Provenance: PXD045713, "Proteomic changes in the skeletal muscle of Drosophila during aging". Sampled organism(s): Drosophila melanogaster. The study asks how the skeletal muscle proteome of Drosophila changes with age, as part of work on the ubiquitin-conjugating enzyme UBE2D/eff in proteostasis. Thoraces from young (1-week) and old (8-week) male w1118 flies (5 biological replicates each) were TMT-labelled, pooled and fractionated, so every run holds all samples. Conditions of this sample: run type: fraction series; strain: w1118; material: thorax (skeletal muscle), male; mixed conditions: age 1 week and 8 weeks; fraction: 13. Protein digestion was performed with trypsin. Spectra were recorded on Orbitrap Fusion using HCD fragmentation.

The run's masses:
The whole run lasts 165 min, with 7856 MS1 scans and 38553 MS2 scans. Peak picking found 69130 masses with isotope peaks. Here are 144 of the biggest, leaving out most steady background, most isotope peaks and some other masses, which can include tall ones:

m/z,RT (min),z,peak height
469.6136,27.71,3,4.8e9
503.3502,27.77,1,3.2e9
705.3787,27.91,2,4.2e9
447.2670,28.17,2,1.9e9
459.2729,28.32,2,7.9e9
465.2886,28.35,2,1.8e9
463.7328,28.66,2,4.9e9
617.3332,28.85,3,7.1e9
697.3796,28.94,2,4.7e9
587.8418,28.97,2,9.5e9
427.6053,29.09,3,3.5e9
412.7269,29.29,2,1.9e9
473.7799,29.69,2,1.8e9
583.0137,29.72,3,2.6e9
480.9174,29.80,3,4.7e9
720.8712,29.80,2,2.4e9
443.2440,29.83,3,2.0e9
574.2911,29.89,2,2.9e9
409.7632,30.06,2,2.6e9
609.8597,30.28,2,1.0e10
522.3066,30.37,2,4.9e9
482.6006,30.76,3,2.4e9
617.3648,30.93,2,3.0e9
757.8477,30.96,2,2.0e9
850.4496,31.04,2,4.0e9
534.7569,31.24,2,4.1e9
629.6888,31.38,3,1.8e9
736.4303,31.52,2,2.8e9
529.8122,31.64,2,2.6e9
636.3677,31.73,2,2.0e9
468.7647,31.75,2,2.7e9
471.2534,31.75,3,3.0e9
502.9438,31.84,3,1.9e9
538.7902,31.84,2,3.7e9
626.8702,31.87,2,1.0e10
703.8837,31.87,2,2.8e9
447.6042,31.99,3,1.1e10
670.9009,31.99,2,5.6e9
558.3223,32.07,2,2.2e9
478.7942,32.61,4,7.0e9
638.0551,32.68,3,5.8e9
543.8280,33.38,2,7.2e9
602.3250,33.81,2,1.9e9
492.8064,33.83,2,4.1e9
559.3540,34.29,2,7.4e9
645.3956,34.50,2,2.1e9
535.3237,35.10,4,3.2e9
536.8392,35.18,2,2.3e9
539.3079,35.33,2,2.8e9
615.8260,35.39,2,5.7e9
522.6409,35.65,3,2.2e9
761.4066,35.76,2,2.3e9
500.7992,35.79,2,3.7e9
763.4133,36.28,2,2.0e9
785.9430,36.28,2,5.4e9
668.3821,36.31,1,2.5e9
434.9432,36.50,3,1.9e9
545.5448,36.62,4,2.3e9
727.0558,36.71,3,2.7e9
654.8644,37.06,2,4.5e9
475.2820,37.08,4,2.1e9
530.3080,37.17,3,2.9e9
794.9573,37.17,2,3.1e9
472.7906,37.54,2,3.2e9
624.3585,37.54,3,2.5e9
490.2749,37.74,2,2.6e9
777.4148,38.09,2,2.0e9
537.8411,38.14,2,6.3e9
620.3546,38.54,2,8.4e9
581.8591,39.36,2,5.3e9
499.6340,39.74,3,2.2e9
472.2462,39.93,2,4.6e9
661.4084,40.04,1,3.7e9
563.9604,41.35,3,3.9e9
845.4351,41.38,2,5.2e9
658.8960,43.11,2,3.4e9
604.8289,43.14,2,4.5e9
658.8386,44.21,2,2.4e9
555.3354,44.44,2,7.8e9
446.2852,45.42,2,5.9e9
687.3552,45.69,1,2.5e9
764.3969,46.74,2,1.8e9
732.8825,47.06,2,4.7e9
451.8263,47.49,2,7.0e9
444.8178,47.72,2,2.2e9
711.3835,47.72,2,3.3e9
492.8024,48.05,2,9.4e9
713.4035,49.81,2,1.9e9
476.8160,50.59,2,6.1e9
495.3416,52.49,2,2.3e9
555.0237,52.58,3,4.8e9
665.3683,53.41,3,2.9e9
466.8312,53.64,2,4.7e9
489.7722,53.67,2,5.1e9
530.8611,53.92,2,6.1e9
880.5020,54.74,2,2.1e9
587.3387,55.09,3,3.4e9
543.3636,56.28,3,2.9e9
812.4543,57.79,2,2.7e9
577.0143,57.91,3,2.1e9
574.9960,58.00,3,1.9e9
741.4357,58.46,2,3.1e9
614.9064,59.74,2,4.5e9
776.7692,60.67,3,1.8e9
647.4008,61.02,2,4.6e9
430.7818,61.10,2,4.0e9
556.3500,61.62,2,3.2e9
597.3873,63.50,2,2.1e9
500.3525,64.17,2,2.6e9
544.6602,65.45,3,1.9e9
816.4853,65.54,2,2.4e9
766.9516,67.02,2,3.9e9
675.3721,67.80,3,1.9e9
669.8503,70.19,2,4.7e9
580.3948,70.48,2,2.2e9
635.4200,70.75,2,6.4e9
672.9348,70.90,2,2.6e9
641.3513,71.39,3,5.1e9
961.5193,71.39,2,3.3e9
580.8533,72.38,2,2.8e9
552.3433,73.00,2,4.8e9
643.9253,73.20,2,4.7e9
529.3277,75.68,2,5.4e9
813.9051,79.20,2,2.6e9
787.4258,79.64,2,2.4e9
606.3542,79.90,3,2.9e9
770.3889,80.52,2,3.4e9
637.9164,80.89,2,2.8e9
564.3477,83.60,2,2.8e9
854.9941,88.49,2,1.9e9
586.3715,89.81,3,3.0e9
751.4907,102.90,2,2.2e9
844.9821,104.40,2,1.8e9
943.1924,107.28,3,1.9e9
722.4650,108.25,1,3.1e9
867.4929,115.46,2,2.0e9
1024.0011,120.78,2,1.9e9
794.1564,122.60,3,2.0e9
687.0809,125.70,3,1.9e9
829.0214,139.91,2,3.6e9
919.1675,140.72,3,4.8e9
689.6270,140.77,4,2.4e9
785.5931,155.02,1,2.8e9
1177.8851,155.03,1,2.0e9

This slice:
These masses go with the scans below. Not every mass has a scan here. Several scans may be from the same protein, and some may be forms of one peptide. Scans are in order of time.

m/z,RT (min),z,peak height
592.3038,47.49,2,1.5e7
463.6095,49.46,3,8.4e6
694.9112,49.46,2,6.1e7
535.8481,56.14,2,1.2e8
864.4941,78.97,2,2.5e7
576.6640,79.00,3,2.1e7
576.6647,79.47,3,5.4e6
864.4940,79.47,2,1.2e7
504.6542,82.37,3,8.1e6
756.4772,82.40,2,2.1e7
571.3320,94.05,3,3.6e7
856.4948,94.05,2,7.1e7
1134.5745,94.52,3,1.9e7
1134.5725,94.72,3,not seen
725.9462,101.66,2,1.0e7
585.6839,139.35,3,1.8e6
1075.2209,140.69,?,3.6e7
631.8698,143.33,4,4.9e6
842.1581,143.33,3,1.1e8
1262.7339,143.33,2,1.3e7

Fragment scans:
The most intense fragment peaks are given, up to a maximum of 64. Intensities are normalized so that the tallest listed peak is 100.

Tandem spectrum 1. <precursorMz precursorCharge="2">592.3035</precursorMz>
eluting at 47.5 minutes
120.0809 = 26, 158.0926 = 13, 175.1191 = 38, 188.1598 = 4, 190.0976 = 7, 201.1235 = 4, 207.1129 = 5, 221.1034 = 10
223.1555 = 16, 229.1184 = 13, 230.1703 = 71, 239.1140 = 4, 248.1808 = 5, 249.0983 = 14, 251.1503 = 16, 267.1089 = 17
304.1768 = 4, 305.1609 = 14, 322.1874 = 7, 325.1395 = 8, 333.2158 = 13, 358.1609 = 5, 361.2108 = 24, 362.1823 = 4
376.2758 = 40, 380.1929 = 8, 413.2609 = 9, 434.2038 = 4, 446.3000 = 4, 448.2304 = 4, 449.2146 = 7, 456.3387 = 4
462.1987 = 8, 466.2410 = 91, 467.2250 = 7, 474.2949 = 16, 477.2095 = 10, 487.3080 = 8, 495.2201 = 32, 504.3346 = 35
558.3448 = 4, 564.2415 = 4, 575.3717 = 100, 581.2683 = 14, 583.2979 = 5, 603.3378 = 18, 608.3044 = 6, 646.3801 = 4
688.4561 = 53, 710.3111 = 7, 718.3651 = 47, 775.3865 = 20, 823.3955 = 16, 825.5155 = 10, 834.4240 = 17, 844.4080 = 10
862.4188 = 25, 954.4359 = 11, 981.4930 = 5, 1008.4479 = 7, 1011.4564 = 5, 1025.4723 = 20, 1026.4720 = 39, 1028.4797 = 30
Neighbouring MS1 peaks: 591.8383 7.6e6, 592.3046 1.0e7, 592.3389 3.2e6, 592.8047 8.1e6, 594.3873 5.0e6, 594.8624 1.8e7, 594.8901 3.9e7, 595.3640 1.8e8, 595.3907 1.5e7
Sequence: [TMT6plex]-MLEDGSFR
Posterior probability: 99%
From: Derlin (Der-2, Q9VEU2)
What each peak is: 120.0809 Imm-F; 158.0926 y1-NH3; 175.1191 y1; 230.1703 intact tag; 304.1768 y2-H2O; 305.1609 y2-NH3; 322.1874 y2; 333.2158 a1; 358.1609 int. LED; 361.2108 b1; 446.3000 a2; 448.2304 y4-H2O; 449.2146 y4-NH3; 466.2410 y4; 474.2949 b2; 564.2415 y5-NH3; 581.2683 y5; 583.2979 precursor-H2O 2+; 603.3378 b3; 710.3111 y6; 718.3651 b4; 775.3865 b5; 823.3955 y7; 834.4240 a6; 844.4080 b6-H2O; 862.4188 b6

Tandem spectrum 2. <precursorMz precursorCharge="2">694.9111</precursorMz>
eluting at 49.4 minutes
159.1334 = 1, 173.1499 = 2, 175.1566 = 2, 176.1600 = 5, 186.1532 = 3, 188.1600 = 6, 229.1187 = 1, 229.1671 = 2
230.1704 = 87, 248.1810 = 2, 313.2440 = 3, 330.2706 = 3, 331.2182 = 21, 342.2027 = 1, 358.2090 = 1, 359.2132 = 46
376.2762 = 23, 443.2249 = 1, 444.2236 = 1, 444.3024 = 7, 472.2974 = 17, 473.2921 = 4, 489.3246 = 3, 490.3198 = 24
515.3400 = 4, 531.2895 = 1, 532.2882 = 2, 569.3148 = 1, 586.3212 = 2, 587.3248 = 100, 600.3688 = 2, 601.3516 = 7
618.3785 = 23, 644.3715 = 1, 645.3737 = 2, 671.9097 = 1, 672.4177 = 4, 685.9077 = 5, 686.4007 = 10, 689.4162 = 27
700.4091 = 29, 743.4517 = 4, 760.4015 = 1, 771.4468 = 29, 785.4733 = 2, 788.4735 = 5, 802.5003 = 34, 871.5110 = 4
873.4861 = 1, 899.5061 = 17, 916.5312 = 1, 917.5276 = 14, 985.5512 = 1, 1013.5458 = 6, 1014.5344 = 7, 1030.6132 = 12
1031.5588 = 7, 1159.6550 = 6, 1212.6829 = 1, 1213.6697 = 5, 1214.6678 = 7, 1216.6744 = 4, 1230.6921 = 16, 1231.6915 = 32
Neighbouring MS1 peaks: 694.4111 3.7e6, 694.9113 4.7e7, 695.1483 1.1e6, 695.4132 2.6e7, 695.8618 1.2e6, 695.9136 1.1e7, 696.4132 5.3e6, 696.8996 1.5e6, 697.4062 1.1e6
Sequence: [TMT6plex]-ELDLAQNK[TMT6plex]
Posterior probability: 99%
From: MIP04546p (CG12214-RB, C6SUV9)
What each peak is: 229.1187 int. LD; 230.1704 intact tag; 331.2182 a1; 342.2027 int. LDL; 359.2132 b1; 376.2762 y1; 444.3024 a2; 472.2974 b2; 473.2921 y2-NH3; 490.3198 y2; 569.3148 b3-H2O; 587.3248 b3; 600.3688 y3-H2O; 601.3516 y3-NH3; 618.3785 y3; 672.4177 a4; 685.9077 precursor-H2O 2+; 686.4007 precursor-NH3 2+; 689.4162 y4; 700.4091 b4; 743.4517 a5; 771.4468 b5; 785.4733 y5-NH3; 802.5003 y5; 871.5110 a6; 899.5061 b6; 917.5276 y6; 985.5512 a7; 1013.5458 b7; 1030.6132 y7

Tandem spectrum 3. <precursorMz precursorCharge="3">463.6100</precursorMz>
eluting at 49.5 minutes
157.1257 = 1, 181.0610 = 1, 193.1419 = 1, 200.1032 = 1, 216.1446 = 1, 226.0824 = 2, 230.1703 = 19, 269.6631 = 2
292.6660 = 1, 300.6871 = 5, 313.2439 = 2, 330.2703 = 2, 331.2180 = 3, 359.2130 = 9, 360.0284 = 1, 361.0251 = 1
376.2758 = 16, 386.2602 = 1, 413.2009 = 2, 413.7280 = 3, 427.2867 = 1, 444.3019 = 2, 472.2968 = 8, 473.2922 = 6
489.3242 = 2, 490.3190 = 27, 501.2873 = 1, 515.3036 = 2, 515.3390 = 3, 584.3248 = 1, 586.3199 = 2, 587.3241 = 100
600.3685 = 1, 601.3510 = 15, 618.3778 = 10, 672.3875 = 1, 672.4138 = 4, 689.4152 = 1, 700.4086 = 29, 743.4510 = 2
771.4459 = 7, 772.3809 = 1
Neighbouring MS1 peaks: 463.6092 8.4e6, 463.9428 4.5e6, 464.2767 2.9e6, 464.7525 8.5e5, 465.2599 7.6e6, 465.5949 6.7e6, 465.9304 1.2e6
Same neutral mass as scan 2, in a different charge state and at about the same time. The peaks in common include that scan's b2, b3, b4, b5, y1, y2, y3 and y4.
Sequence: [TMT6plex]-ELDLAQNK[TMT6plex]
Posterior probability: 99%
From: MIP04546p (CG12214-RB, C6SUV9)
What each peak is: 200.1032 int. AQ; 230.1703 intact tag; 331.2180 a1; 359.2130 b1; 376.2758 y1; 444.3019 a2; 472.2968 b2; 473.2922 y2-NH3; 490.3190 y2; 587.3241 b3; 600.3685 y3-H2O; 601.3510 y3-NH3; 618.3778 y3; 672.3875 y4-NH3; 672.4138 a4; 689.4152 y4; 700.4086 b4; 743.4510 a5; 771.4459 b5

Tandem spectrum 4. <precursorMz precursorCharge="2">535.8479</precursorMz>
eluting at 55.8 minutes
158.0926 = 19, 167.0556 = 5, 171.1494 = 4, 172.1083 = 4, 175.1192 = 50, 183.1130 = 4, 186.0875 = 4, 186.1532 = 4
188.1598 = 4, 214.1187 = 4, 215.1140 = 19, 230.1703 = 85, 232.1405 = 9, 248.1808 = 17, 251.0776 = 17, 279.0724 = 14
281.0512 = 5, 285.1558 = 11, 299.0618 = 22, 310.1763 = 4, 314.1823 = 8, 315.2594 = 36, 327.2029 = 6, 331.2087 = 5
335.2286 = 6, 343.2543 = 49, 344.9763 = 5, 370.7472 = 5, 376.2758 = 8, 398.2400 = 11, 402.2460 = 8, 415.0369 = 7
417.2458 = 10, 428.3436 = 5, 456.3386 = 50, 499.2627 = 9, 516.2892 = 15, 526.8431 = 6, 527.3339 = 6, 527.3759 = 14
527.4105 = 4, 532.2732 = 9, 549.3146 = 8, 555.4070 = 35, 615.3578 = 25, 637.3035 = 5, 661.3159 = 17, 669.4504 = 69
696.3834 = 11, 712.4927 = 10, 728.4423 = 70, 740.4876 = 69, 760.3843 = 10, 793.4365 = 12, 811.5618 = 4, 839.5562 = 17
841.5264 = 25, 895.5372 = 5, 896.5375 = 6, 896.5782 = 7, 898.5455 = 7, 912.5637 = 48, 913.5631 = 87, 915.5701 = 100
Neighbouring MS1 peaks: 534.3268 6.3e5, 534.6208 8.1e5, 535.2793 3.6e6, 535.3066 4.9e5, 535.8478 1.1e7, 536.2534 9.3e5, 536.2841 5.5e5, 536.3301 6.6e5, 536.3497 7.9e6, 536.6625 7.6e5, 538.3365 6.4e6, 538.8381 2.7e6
Sequence: [TMT6plex]-ILVNAVGR
Posterior probability: 99%
From: S-methyl-5'-thioadenosine phosphorylase (Mtap, Q9V813)
What each peak is: 158.0926 y1-NH3; 175.1192 y1; 186.0875 int. NA; 214.1187 int. VN; 215.1140 y2-NH3; 230.1703 intact tag; 232.1405 y2; 285.1558 int. VNA; 314.1823 y3-NH3; 315.2594 a1; 327.2029 int. LVN; 331.2087 y3; 343.2543 b1; 398.2400 int. LVNA; 402.2460 y4; 428.3436 a2; 456.3386 b2; 499.2627 y5-NH3; 516.2892 y5; 526.8431 precursor-H2O 2+; 527.3339 precursor-NH3 2+; 527.4105 a3; 555.4070 b3; 615.3578 y6; 669.4504 b4; 712.4927 a5; 728.4423 y7; 740.4876 b5; 811.5618 a6; 839.5562 b6; 896.5782 b7

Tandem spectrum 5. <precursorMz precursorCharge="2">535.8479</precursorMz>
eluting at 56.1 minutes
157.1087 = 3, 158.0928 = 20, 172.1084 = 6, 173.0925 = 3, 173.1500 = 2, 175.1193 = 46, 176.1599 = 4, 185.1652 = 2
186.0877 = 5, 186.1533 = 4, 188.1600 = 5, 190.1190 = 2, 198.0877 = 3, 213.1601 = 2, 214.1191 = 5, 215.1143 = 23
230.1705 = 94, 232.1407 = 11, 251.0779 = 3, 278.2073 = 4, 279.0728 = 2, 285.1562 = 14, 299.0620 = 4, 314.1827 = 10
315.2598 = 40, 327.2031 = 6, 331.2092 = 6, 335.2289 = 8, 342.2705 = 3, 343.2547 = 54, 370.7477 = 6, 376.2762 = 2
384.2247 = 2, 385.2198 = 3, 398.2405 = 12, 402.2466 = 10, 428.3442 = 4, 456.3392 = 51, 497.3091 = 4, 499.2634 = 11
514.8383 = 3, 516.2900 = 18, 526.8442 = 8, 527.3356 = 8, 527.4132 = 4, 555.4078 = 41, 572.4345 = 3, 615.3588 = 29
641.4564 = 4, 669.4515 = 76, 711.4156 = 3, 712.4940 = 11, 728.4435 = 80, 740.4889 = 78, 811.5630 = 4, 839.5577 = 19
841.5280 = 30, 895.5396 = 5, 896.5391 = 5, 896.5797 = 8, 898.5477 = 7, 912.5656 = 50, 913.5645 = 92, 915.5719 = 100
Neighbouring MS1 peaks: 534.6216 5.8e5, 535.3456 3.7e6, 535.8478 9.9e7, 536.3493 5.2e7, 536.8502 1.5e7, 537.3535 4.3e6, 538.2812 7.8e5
The same precursor as scan 4 and at about the same time. Recurring here: scan 4's b7, y1, y2, y3, y4, y5, y6 and y7.
Sequence: [TMT6plex]-ILVNAVGR
Posterior probability: 99%
From: S-methyl-5'-thioadenosine phosphorylase (Mtap, Q9V813)
What each peak is: 157.1087 y1-H2O; 158.0928 y1-NH3; 175.1193 y1; 185.1652 int. LV-CO; 186.0877 int. NA; 213.1601 int. LV; 214.1191 int. VN; 215.1143 y2-NH3; 230.1705 intact tag; 232.1407 y2; 285.1562 int. VNA; 314.1827 y3-NH3; 315.2598 a1; 327.2031 int. LVN; 331.2092 y3; 343.2547 b1; 384.2247 int. VNAV; 385.2198 y4-NH3; 398.2405 int. LVNA; 402.2466 y4; 428.3442 a2; 456.3392 b2; 499.2634 y5-NH3; 516.2900 y5; 526.8442 precursor-H2O 2+; 527.3356 precursor-NH3 2+; 527.4132 a3; 555.4078 b3; 615.3588 y6; 641.4564 a4; 669.4515 b4; 711.4156 y7-NH3; 712.4940 a5; 728.4435 y7; 740.4889 b5; 811.5630 a6; 839.5577 b6; 896.5797 b7

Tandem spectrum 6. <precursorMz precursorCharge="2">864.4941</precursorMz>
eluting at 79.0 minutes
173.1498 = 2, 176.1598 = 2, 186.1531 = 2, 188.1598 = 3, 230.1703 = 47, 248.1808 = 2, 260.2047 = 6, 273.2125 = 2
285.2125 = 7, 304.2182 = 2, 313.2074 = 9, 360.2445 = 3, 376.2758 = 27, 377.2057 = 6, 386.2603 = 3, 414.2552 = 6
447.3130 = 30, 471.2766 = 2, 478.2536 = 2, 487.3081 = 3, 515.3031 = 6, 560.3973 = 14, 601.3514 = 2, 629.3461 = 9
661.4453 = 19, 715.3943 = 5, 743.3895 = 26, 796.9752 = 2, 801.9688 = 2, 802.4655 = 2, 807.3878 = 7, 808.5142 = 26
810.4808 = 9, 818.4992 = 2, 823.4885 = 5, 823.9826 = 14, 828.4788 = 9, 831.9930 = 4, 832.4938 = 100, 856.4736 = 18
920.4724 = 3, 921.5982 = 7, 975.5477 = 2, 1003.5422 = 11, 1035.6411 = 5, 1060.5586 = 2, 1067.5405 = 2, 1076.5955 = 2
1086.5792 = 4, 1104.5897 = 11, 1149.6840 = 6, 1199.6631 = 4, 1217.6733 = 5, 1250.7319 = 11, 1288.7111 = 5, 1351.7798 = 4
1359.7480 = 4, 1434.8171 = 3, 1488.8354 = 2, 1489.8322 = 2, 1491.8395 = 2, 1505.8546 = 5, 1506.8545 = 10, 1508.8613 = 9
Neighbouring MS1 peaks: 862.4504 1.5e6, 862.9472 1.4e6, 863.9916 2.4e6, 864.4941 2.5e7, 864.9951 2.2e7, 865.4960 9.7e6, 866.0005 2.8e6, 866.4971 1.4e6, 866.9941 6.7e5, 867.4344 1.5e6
Sequence: [TMT6plex]-M[Oxidation]TTNNIFTIAK[TMT6plex]
Posterior probability: 99%
From: AP complex subunit beta (AP-1-2beta, Q24253)
What each peak is: 230.1703 intact tag; 376.2758 y1; 377.2057 b1; 414.2552 b2-CH4SO; 447.3130 y2; 478.2536 b2; 515.3031 b3-CH4SO; 560.3973 y3; 629.3461 b4-CH4SO; 661.4453 y4; 743.3895 b5-CH4SO; 807.3878 b5; 808.5142 y5; 832.4938 precursor-CH4SO 2+; 856.4736 b6-CH4SO; 920.4724 b6; 921.5982 y6; 1003.5422 b7-CH4SO; 1035.6411 y7; 1067.5405 b7; 1104.5897 b8-CH4SO; 1149.6840 y8; 1217.6733 b9-CH4SO; 1250.7319 y9; 1288.7111 b10-CH4SO; 1351.7798 y10

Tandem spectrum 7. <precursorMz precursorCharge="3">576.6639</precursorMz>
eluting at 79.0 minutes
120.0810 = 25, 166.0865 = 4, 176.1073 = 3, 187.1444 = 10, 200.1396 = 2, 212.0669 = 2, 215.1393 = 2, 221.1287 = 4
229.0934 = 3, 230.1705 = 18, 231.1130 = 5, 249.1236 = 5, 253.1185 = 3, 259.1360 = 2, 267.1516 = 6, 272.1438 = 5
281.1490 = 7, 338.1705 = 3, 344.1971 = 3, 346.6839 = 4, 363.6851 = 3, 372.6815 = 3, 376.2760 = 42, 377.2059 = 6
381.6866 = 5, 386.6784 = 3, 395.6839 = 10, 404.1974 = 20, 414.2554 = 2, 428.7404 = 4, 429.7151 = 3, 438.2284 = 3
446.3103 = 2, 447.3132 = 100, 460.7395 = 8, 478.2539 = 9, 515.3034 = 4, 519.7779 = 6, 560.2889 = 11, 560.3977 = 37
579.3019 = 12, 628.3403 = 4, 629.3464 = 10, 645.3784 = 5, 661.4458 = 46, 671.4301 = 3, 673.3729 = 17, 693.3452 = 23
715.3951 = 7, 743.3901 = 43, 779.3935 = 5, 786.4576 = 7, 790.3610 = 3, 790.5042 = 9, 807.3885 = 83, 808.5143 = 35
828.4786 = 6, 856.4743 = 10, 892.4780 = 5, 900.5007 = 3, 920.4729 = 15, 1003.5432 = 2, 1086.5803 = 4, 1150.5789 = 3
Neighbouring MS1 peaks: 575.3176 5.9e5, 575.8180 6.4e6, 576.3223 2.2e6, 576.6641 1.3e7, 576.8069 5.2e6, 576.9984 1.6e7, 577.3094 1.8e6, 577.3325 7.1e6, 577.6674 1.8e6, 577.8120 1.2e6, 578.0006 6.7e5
The same neutral mass as scan 6, in a different charge state and at about the same time. Shared peaks include scan 6's b2, b5, b6, y1, y2, y3, y4 and y5.
Sequence: [TMT6plex]-M[Oxidation]TTNNIFTIAK[TMT6plex]
Posterior probability: 99%
From: AP complex subunit beta (AP-1-2beta, Q24253)
What each peak is: 120.0810 Imm-F; 187.1444 int. TI-CO; 215.1393 int. TI; 221.1287 int. FT-CO; 229.0934 int. NN; 230.1705 intact tag; 231.1130 int. FT-H2O; 249.1236 int. FT; 376.2760 y1; 377.2059 b1; 414.2554 b2-CH4SO; 447.3132 y2; 478.2539 b2; 515.3034 b3-CH4SO; 560.3977 y3; 579.3019 b3; 629.3464 b4-CH4SO; 661.4458 y4; 693.3452 b4; 743.3901 b5-CH4SO; 779.3935 a5; 790.3610 b5-NH3; 790.5042 y5-H2O; 807.3885 b5; 808.5143 y5; 856.4743 b6-CH4SO; 892.4780 a6; 920.4729 b6; 1003.5432 b7-CH4SO; 1150.5789 b8-H2O

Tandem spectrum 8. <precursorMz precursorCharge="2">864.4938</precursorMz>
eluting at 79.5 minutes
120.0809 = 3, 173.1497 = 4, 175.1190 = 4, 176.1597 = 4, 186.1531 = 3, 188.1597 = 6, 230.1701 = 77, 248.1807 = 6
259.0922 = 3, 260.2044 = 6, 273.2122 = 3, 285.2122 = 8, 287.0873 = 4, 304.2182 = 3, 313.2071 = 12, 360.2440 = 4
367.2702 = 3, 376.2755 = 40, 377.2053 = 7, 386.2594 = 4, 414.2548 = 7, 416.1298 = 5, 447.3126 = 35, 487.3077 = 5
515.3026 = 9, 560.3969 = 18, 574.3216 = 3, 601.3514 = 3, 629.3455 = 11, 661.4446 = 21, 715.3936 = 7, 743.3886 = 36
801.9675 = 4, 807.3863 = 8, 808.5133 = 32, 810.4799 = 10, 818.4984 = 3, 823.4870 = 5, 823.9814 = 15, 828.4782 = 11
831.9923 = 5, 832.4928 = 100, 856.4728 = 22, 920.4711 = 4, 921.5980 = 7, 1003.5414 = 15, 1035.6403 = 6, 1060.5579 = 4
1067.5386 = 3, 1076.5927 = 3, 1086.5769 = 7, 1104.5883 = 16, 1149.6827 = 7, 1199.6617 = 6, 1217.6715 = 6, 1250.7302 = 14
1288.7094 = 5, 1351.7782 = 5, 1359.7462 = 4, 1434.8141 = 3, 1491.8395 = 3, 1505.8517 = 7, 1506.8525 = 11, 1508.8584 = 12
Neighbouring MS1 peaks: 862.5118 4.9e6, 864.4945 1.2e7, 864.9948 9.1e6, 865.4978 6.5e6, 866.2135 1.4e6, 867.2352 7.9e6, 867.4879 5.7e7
The same precursor as scan 6. The peaks in common include scan 6's y3, y4, y5, y6, y7, y8, y9 and y10.
Sequence: [TMT6plex]-M[Oxidation]TTNNIFTIAK[TMT6plex]
Posterior probability: 99%
From: AP complex subunit beta (AP-1-2beta, Q24253)
What each peak is: 120.0809 Imm-F; 230.1701 intact tag; 376.2755 y1; 377.2053 b1; 414.2548 b2-CH4SO; 447.3126 y2; 515.3026 b3-CH4SO; 560.3969 y3; 629.3455 b4-CH4SO; 661.4446 y4; 743.3886 b5-CH4SO; 807.3863 b5; 808.5133 y5; 832.4928 precursor-CH4SO 2+; 856.4728 b6-CH4SO; 920.4711 b6; 921.5980 y6; 1003.5414 b7-CH4SO; 1035.6403 y7; 1067.5386 b7; 1104.5883 b8-CH4SO; 1149.6827 y8; 1217.6715 b9-CH4SO; 1250.7302 y9; 1288.7094 b10-CH4SO; 1351.7782 y10

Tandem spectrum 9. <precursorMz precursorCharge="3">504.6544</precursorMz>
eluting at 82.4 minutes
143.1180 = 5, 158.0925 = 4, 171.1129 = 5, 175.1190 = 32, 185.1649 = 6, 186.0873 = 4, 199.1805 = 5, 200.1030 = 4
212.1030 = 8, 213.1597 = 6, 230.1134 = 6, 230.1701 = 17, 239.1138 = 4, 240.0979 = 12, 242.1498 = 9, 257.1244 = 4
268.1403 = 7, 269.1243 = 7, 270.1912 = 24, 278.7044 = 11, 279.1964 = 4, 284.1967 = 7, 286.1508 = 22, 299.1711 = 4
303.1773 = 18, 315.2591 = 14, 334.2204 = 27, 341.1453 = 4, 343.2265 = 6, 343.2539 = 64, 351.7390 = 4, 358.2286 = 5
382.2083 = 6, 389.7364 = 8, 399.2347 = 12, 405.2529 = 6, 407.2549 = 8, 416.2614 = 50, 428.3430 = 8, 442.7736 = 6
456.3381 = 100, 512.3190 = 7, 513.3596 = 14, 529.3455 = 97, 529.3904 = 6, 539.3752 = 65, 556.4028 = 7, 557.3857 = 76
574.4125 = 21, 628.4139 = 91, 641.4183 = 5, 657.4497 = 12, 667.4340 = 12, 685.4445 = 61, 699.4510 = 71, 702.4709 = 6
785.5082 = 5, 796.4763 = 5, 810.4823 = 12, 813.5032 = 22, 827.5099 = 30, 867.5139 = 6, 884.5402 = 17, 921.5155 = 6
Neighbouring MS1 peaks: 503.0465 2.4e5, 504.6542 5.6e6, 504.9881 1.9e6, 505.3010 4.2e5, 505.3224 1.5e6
Sequence: [TMT6plex]-LLTQQAVLLQR
Posterior probability: 99%
From: Protein clueless (clu, A1ZAB5)
What each peak is: 143.1180 int. AV-CO; 158.0925 y1-NH3; 171.1129 int. AV; 175.1190 y1; 185.1649 int. VL-CO; 200.1030 int. QA; 212.1030 int. TQ-H2O; 213.1597 int. VL; 230.1134 int. TQ; 230.1701 intact tag; 242.1498 int. LQ; 257.1244 int. QQ; 284.1967 int. AVL; 286.1508 y2-NH3; 299.1711 int. QAV; 303.1773 y2; 315.2591 a1; 343.2539 b1; 399.2347 y3-NH3; 416.2614 y3; 428.3430 a2; 456.3381 b2; 512.3190 y4-NH3; 529.3455 y4; 529.3904 a3; 539.3752 b3-H2O; 557.3857 b3; 628.4139 y5; 657.4497 a4; 667.4340 b4-H2O; 685.4445 b4; 699.4510 y6; 785.5082 a5; 796.4763 b5-NH3; 810.4823 y7-NH3; 813.5032 b5; 827.5099 y7; 867.5139 b6-NH3; 884.5402 b6

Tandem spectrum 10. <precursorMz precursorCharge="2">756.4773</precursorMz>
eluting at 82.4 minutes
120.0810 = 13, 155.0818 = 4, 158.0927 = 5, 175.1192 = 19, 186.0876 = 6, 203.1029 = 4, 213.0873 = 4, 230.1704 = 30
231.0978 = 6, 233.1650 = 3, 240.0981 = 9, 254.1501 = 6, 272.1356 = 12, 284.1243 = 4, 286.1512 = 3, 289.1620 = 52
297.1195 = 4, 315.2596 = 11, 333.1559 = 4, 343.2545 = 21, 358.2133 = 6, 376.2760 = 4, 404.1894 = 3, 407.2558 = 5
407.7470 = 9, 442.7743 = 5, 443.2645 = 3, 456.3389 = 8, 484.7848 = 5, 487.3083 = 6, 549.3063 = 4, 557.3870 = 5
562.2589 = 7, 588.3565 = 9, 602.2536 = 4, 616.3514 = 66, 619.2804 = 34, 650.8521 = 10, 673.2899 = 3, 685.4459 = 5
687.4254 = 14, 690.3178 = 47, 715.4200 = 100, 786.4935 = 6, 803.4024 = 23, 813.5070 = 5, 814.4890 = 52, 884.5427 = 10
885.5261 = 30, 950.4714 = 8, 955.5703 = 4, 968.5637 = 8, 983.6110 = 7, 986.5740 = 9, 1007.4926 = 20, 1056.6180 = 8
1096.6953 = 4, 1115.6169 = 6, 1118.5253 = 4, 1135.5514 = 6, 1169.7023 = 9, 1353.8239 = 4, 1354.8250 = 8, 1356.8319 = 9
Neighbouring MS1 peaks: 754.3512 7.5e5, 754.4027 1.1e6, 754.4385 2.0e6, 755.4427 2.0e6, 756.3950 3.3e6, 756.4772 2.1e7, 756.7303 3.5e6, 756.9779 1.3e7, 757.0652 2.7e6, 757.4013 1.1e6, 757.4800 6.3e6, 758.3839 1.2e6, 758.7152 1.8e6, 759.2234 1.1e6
Same neutral mass as scan 9, at another charge and at about the same time. The peaks in common include that scan's b1, b2, b3, b4, b5, b6 and y1.
Sequence: [TMT6plex]-LLTQQAVLLQR
Posterior probability: 99%
From: Protein clueless (clu, A1ZAB5)
What each peak is: 158.0927 y1-NH3; 175.1192 y1; 230.1704 intact tag; 286.1512 y2-NH3; 315.2596 a1; 343.2545 b1; 456.3389 b2; 557.3870 b3; 685.4459 b4; 813.5070 b5; 884.5427 b6; 955.5703 y8; 983.6110 b7; 1056.6180 y9; 1096.6953 b8; 1169.7023 y10

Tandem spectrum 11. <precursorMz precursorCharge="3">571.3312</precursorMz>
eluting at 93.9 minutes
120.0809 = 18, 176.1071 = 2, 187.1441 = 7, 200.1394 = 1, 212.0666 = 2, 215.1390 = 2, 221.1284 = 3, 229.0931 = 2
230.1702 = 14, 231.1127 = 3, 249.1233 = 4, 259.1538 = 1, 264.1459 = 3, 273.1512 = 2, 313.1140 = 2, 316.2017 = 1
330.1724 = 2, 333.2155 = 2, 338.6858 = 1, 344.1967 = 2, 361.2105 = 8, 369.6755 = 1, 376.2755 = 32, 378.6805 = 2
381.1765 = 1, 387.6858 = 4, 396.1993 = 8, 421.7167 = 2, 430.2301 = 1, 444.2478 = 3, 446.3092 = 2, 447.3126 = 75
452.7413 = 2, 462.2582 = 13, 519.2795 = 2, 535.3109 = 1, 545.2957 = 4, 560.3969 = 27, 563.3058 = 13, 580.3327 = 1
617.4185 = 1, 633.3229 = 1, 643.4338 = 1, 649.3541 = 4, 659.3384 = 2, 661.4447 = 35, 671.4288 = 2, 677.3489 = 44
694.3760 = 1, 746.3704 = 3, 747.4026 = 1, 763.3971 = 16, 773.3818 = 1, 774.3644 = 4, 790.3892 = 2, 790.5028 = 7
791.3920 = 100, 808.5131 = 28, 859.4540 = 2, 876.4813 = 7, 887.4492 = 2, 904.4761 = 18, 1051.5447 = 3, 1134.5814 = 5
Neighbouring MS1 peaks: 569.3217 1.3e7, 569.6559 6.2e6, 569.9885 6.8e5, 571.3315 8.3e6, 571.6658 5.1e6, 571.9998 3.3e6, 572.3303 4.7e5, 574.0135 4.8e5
Against scan 7, the neutral mass is about 16.00 Da lighter. Recurring here: that scan's y1, y2, y3, y4 and y5. Shifted by that mass: that scan's b1 to 361.2105, b2 to 462.2582, b3 to 563.3058, b4 to 677.3489, b5 to 791.3920.
Sequence: [TMT6plex]-MTTNNIFTIAK[TMT6plex]
Posterior probability: 99%
From: AP complex subunit beta (AP-1-2beta, Q24253)
What each peak is: 120.0809 Imm-F; 187.1441 int. TI-CO; 215.1390 int. TI; 221.1284 int. FT-CO; 229.0931 int. NN; 230.1702 intact tag; 231.1127 int. FT-H2O; 249.1233 int. FT; 333.2155 a1; 361.2105 b1; 376.2755 y1; 444.2478 b2-H2O; 447.3126 y2; 462.2582 b2; 535.3109 a3; 545.2957 b3-H2O; 560.3969 y3; 563.3058 b3; 643.4338 y4-H2O; 649.3541 a4; 659.3384 b4-H2O; 661.4447 y4; 677.3489 b4; 763.3971 a5; 773.3818 b5-H2O; 774.3644 b5-NH3; 790.5028 y5-H2O; 791.3920 b5; 808.5131 y5; 876.4813 a6; 887.4492 b6-NH3; 904.4761 b6; 1051.5447 b7; 1134.5814 b8-H2O

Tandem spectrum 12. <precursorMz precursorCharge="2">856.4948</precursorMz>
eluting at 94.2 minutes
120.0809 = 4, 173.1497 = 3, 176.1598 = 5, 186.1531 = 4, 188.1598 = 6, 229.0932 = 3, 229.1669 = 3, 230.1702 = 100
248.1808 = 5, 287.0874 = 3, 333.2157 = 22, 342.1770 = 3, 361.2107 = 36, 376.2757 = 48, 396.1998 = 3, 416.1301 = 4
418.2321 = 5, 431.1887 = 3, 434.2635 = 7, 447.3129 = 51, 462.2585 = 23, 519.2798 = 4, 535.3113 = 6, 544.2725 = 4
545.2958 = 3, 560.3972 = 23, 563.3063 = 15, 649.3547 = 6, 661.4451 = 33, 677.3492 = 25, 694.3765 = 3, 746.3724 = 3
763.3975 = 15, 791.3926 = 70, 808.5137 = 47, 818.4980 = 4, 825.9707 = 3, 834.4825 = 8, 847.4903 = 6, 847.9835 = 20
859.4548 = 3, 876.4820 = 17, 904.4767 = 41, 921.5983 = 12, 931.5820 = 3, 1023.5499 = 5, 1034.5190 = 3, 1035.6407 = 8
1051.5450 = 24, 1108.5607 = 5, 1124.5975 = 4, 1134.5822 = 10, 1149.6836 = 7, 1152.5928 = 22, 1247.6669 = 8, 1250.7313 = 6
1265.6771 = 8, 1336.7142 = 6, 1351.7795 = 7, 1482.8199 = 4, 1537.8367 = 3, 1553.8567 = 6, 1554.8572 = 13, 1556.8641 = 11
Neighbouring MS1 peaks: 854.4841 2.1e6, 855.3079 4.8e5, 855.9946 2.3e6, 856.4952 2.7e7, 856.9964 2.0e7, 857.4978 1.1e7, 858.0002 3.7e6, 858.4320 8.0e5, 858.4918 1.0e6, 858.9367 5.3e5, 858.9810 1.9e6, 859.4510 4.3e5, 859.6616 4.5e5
Same neutral mass as scan 11, in a different charge state and at about the same time. The peaks in common include scan 11's b5, b6, b7, y1, y2, y3, y4 and y5.
Sequence: [TMT6plex]-MTTNNIFTIAK[TMT6plex]
Posterior probability: 99%
From: AP complex subunit beta (AP-1-2beta, Q24253)
What each peak is: 120.0809 Imm-F; 229.0932 int. NN; 230.1702 intact tag; 333.2157 a1; 342.1770 int. NNI; 361.2107 b1; 376.2757 y1; 431.1887 int. TTNN; 434.2635 a2; 447.3129 y2; 462.2585 b2; 535.3113 a3; 545.2958 b3-H2O; 560.3972 y3; 563.3063 b3; 649.3547 a4; 661.4451 y4; 677.3492 b4; 763.3975 a5; 791.3926 b5; 808.5137 y5; 847.4903 precursor-H2O 2+; 847.9835 precursor-NH3 2+; 876.4820 a6; 904.4767 b6; 921.5983 y6; 1023.5499 a7; 1034.5190 b7-NH3; 1035.6407 y7; 1051.5450 b7; 1124.5975 a8; 1134.5822 b8-H2O; 1149.6836 y8; 1152.5928 b8; 1247.6669 b9-H2O; 1250.7313 y9; 1265.6771 b9; 1336.7142 b10; 1351.7795 y10

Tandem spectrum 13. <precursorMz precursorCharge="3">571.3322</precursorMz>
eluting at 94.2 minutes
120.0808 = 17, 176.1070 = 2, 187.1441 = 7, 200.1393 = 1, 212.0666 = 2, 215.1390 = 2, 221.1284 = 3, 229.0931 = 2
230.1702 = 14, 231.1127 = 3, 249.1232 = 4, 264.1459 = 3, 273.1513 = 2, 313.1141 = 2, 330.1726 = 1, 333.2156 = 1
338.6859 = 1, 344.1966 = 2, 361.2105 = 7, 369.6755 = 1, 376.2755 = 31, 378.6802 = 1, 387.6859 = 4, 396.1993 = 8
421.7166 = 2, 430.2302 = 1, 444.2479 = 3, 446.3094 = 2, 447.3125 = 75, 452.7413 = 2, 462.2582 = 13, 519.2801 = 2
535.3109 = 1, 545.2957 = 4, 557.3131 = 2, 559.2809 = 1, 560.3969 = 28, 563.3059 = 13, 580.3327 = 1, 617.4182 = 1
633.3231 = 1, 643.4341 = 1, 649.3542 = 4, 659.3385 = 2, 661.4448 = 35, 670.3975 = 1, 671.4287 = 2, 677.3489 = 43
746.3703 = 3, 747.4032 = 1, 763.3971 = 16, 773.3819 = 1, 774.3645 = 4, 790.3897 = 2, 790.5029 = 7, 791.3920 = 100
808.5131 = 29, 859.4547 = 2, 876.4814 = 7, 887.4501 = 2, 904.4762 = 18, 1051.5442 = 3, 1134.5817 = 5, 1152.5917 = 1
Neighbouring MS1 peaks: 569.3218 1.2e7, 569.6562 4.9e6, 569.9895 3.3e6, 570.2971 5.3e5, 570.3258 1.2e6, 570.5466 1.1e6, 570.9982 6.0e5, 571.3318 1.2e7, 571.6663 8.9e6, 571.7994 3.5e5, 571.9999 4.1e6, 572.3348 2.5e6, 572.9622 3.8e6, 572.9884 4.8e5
The same neutral mass as scan 12, at another charge and at about the same time. Recurring here: scan 12's b6, b7, b8, y1, y2, y3, y4 and y5.
Sequence: [TMT6plex]-MTTNNIFTIAK[TMT6plex]
Posterior probability: 99%
From: AP complex subunit beta (AP-1-2beta, Q24253)
What each peak is: 120.0808 Imm-F; 187.1441 int. TI-CO; 215.1390 int. TI; 221.1284 int. FT-CO; 229.0931 int. NN; 230.1702 intact tag; 231.1127 int. FT-H2O; 249.1232 int. FT; 333.2156 a1; 361.2105 b1; 376.2755 y1; 444.2479 b2-H2O; 447.3125 y2; 462.2582 b2; 535.3109 a3; 545.2957 b3-H2O; 560.3969 y3; 563.3059 b3; 643.4341 y4-H2O; 649.3542 a4; 659.3385 b4-H2O; 661.4448 y4; 677.3489 b4; 763.3971 a5; 773.3819 b5-H2O; 774.3645 b5-NH3; 790.5029 y5-H2O; 791.3920 b5; 808.5131 y5; 876.4814 a6; 887.4501 b6-NH3; 904.4762 b6; 1051.5442 b7; 1134.5817 b8-H2O; 1152.5917 b8

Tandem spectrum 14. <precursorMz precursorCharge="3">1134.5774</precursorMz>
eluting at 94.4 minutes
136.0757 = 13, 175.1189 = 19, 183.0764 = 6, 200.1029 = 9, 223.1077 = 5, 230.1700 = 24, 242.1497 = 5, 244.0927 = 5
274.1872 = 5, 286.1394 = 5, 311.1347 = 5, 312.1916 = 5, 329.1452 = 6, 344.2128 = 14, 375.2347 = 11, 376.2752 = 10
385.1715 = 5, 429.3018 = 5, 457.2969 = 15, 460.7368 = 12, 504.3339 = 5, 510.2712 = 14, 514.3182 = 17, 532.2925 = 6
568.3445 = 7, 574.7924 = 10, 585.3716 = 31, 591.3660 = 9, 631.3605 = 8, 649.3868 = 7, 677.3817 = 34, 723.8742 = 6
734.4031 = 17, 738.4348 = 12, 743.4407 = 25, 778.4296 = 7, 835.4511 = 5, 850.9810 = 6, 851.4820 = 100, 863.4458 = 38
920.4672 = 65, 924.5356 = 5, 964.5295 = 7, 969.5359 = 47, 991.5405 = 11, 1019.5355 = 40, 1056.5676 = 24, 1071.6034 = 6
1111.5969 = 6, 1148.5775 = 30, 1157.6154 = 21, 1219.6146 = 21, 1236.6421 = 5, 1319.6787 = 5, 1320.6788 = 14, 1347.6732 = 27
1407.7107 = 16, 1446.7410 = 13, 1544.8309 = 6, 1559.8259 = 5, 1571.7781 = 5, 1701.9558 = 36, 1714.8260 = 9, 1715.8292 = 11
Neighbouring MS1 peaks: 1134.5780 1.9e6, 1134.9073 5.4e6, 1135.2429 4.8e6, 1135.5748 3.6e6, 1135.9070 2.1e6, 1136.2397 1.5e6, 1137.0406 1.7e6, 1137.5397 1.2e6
Sequence: [TMT6plex]-NLGYGEGVEAQVIQGSYSYTSPEGTPITVR
Posterior probability: 99%
From: Cuticular protein 47Ee (Cpr47Ee, A1Z8H6)
What each peak is: 136.0757 Imm-Y; 175.1189 y1; 200.1029 int. AQ; 230.1700 intact tag; 242.1497 int. IQ; 244.0927 int. GEG; 274.1872 y2; 286.1394 int. EGV; 311.1347 int. EAQ-H2O; 312.1916 int. TPI; 329.1452 int. EAQ; 344.2128 b1; 375.2347 y3; 385.1715 int. PEGT; 429.3018 a2; 457.2969 b2; 514.3182 b3; 568.3445 y5-NH3; 585.3716 y5; 649.3868 a4; 677.3817 b4; 734.4031 b5; 743.4407 y7; 835.4511 a6; 863.4458 b6; 920.4672 b7; 969.5359 y9; 991.5405 a8; 1019.5355 b8; 1056.5676 y10; 1148.5775 b9; 1157.6154 y11; 1219.6146 b10; 1319.6787 a11; 1320.6788 y12; 1347.6732 b11; 1407.7107 y13; 1446.7410 b12; 1559.8259 b13; 1714.8260 y16; 1715.8292 y16 isotope

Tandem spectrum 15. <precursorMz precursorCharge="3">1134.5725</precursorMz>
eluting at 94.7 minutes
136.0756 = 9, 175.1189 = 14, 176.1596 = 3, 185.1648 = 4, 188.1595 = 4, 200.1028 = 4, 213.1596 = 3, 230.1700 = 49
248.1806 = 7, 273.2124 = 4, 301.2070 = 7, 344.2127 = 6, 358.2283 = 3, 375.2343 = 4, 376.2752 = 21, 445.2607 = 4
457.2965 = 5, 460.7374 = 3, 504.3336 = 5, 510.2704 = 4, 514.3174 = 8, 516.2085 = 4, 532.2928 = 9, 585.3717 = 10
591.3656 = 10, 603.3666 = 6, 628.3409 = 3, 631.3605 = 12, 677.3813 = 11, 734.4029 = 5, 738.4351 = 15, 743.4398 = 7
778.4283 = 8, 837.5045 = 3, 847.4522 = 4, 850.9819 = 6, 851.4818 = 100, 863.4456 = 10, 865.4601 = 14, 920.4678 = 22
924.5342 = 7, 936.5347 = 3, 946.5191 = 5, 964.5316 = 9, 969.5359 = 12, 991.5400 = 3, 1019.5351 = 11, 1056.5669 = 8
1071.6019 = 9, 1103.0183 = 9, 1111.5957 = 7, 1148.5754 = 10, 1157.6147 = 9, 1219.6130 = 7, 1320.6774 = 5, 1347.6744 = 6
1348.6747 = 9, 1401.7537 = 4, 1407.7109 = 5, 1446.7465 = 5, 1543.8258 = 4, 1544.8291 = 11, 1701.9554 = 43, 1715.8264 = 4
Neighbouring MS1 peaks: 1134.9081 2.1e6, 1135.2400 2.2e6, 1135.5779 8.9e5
Same precursor as scan 14 and at about the same time. The peaks in common include scan 14's y3, y5, y7, y9, y10, y11, y12 and y13.
Sequence: [TMT6plex]-NLGYGEGVEAQVIQGSYSYTSPEGTPITVR
Posterior probability: 99%
From: Cuticular protein 47Ee (Cpr47Ee, A1Z8H6)
What each peak is: 136.0756 Imm-Y; 175.1189 y1; 230.1700 intact tag; 344.2127 b1; 375.2343 y3; 457.2965 b2; 514.3174 b3; 585.3717 y5; 677.3813 b4; 734.4029 b5; 743.4398 y7; 863.4456 b6; 920.4678 b7; 969.5359 y9; 991.5400 a8; 1019.5351 b8; 1056.5669 y10; 1148.5754 b9; 1157.6147 y11; 1219.6130 b10; 1320.6774 y12; 1347.6744 b11; 1348.6747 b11 isotope; 1407.7109 y13; 1446.7465 b12

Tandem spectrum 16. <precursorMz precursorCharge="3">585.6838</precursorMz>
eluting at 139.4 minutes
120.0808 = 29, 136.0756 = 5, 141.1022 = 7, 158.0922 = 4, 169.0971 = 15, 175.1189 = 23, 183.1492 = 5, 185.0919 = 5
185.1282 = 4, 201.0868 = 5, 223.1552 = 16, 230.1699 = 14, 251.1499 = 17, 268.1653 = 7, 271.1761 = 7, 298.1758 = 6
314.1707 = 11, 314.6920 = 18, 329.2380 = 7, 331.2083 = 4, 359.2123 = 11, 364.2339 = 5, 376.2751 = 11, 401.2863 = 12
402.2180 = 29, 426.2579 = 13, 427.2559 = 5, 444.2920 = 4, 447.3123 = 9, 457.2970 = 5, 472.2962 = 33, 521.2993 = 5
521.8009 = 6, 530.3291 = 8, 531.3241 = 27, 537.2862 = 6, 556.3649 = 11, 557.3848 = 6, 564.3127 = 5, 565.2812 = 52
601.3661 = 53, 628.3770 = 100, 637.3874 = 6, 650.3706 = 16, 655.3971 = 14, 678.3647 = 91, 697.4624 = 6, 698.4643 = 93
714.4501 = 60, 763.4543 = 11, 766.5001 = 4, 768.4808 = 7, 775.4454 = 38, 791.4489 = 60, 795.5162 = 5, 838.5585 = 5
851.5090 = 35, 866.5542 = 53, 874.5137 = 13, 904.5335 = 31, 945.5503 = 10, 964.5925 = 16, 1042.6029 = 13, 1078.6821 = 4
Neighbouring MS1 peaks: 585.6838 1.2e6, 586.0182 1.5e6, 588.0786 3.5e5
Sequence: [TMT6plex]-GDYLILHLAELIR
Posterior probability: 99%
From: HEAT repeat-containing protein 5A (Heatr5, A0A0B4KGF6)
What each peak is: 136.0756 Imm-Y; 158.0922 y1-NH3; 175.1189 y1; 185.1282 int. LA; 201.0868 int. AE; 223.1552 int. LH-CO; 230.1699 intact tag; 251.1499 int. LH; 271.1761 y2-NH3; 314.1707 int. LAE; 364.2339 int. ILH; 401.2863 y3; 402.2180 b2; 426.2579 y7 2+; 427.2559 int. LAEL; 521.2993 b7 2+; 521.8009 b7 2+ isotope; 530.3291 y4; 537.2862 a3; 565.2812 b3; 601.3661 y5; 650.3706 a4; 678.3647 b4; 714.4501 y6; 763.4543 a5; 791.4489 b5; 851.5090 y7; 904.5335 b6; 964.5925 y8

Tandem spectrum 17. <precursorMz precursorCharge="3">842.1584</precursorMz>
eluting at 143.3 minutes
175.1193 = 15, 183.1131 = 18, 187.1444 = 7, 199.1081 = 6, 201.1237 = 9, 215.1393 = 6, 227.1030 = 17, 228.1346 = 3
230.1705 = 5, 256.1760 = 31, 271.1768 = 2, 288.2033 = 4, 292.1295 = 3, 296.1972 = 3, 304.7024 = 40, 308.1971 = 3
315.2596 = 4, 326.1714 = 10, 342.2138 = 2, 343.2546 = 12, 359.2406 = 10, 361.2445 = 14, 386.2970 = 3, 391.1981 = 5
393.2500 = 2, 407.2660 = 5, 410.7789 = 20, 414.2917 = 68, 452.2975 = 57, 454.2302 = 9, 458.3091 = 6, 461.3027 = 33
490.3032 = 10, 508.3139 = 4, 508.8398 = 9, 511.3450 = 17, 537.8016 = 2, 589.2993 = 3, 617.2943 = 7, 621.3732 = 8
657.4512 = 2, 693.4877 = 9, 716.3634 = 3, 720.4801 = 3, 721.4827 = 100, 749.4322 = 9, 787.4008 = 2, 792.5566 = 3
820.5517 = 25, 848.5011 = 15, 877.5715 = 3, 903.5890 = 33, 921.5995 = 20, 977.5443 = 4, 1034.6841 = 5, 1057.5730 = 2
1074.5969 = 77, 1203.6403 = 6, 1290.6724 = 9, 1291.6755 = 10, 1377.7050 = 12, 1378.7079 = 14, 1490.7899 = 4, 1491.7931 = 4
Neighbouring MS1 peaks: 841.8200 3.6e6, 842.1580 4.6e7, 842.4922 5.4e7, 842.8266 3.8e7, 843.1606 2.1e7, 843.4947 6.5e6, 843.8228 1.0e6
Sequence: [TMT6plex]-LAPPLVTLLSSEPEVQYVALR
Posterior probability: 99%
From: AP complex subunit beta (AP-1-2beta, Q24253)
What each peak is: 175.1193 y1; 183.1131 int. VT-H2O; 187.1444 int. TL-CO; 199.1081 int. EP-CO; 201.1237 int. VT; 215.1393 int. TL; 227.1030 int. EP; 228.1346 int. VQ; 230.1705 intact tag; 271.1768 y2-NH3; 288.2033 y2; 292.1295 int. QY; 308.1971 int. PPL; 315.2596 a1; 326.1714 int. PEV; 342.2138 y3-NH3; 343.2546 b1; 359.2406 y3; 386.2970 a2; 391.1981 int. VQY; 407.2660 int. PPLV; 414.2917 b2; 454.2302 int. PEVQ; 458.3091 y4; 508.3139 int. PPLVT; 511.3450 b3; 537.8016 y9 2+; 617.2943 int. PEVQY; 621.3732 y5; 693.4877 a5; 716.3634 int. PEVQYV; 721.4827 b5; 749.4322 y6; 792.5566 a6; 820.5517 b6; 848.5011 y7; 903.5890 b7-H2O; 921.5995 b7; 977.5443 y8; 1034.6841 b8; 1057.5730 y9-NH3; 1074.5969 y9; 1203.6403 y10; 1290.6724 y11; 1291.6755 y11 isotope; 1377.7050 y12; 1378.7079 y12 isotope; 1490.7899 y13; 1491.7931 y13 isotope

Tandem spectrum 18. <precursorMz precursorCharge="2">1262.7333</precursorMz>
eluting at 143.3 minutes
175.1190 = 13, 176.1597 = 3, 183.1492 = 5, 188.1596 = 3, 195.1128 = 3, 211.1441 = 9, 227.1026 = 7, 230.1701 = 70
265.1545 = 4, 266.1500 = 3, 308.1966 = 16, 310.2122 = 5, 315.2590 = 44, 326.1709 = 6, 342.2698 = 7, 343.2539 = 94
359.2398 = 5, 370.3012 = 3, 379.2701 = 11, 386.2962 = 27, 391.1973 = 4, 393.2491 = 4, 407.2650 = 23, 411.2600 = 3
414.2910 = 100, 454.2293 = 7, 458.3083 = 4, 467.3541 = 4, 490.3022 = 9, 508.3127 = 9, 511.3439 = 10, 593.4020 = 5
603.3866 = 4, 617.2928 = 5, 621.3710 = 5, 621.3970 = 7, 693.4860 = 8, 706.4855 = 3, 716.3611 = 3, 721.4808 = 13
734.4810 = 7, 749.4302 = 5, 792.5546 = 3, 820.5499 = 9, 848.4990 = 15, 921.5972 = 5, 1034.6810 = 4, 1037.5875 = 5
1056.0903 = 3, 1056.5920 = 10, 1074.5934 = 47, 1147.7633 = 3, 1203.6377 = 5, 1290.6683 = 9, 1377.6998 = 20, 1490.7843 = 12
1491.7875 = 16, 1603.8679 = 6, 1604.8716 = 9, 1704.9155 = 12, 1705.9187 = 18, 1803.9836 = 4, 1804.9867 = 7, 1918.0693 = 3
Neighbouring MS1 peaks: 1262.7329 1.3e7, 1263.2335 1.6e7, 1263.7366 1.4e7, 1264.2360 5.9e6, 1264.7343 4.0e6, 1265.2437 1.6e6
Same neutral mass as scan 17, at another charge and at about the same time. The peaks in common include scan 17's y5, y6, y7, y9, y10, y11, y12 and y13.
Sequence: [TMT6plex]-LAPPLVTLLSSEPEVQYVALR
Posterior probability: 99%
From: AP complex subunit beta (AP-1-2beta, Q24253)
What each peak is: 175.1190 y1; 183.1492 int. PL-CO; 195.1128 int. PP; 211.1441 int. PL; 227.1026 int. EP; 230.1701 intact tag; 266.1500 int. APP; 308.1966 int. PPL; 310.2122 int. PLV; 315.2590 a1; 326.1709 int. PEV; 343.2539 b1; 359.2398 y3; 386.2962 a2; 391.1973 int. VQY; 407.2650 int. PPLV; 411.2600 int. PLVT; 414.2910 b2; 454.2293 int. PEVQ; 458.3083 y4; 508.3127 int. PPLVT; 511.3439 b3; 617.2928 int. PEVQY; 621.3710 y5; 621.3970 int. PPLVTL; 693.4860 a5; 716.3611 int. PEVQYV; 721.4808 b5; 749.4302 y6; 792.5546 a6; 820.5499 b6; 848.4990 y7; 921.5972 b7; 1034.6810 b8; 1056.0903 y19 2+; 1056.5920 y9-H2O; 1074.5934 y9; 1147.7633 b9; 1203.6377 y10; 1290.6683 y11; 1377.6998 y12; 1490.7843 y13; 1491.7875 y13 isotope; 1603.8679 y14; 1604.8716 y14 isotope; 1704.9155 y15; 1705.9187 y15 isotope; 1803.9836 y16; 1804.9867 y16 isotope

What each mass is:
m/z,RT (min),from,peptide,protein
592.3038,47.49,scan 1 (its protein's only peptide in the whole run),[TMT6plex]-MLEDGSFR,Der-2 (rests on one peptide)
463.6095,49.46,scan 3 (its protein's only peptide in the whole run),[TMT6plex]-ELDLAQNK[TMT6plex],MIP04546p (C6SUV9) (rests on one peptide)
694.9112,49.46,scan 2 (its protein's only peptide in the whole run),[TMT6plex]-ELDLAQNK[TMT6plex],MIP04546p (C6SUV9) (rests on one peptide)
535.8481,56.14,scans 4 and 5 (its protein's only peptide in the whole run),[TMT6plex]-ILVNAVGR,Mtap (rests on one peptide)
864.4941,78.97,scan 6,[TMT6plex]-M[Oxidation]TTNNIFTIAK[TMT6plex],AP-1-2beta
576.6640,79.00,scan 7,[TMT6plex]-M[Oxidation]TTNNIFTIAK[TMT6plex],AP-1-2beta
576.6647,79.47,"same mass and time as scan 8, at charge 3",[TMT6plex]-M[Oxidation]TTNNIFTIAK[TMT6plex],AP-1-2beta
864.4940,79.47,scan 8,[TMT6plex]-M[Oxidation]TTNNIFTIAK[TMT6plex],AP-1-2beta
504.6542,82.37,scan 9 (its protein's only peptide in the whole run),[TMT6plex]-LLTQQAVLLQR,clu (rests on one peptide)
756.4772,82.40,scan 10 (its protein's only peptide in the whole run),[TMT6plex]-LLTQQAVLLQR,clu (rests on one peptide)
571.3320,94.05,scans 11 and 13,[TMT6plex]-MTTNNIFTIAK[TMT6plex],AP-1-2beta
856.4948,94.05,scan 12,[TMT6plex]-MTTNNIFTIAK[TMT6plex],AP-1-2beta
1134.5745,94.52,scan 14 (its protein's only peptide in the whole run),[TMT6plex]-NLGYGEGVEAQVIQGSYSYTSPEGTPITVR,Cpr47Ee (rests on one peptide)
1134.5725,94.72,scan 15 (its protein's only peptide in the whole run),[TMT6plex]-NLGYGEGVEAQVIQGSYSYTSPEGTPITVR,Cpr47Ee (rests on one peptide)
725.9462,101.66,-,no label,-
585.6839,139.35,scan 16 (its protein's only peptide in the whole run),[TMT6plex]-GDYLILHLAELIR,Heatr5 (rests on one peptide)
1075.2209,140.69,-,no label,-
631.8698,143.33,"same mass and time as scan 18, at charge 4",[TMT6plex]-LAPPLVTLLSSEPEVQYVALR,AP-1-2beta
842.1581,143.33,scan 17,[TMT6plex]-LAPPLVTLLSSEPEVQYVALR,AP-1-2beta
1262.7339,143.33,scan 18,[TMT6plex]-LAPPLVTLLSSEPEVQYVALR,AP-1-2beta

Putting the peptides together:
- Scans 6, 7, 8, 11, 12, 13, 17 and 18: 2 peptides of AP complex subunit beta (AP-1-2beta, Q24253). These scans cover residues 285-305 and 851-861 of its 921 residues.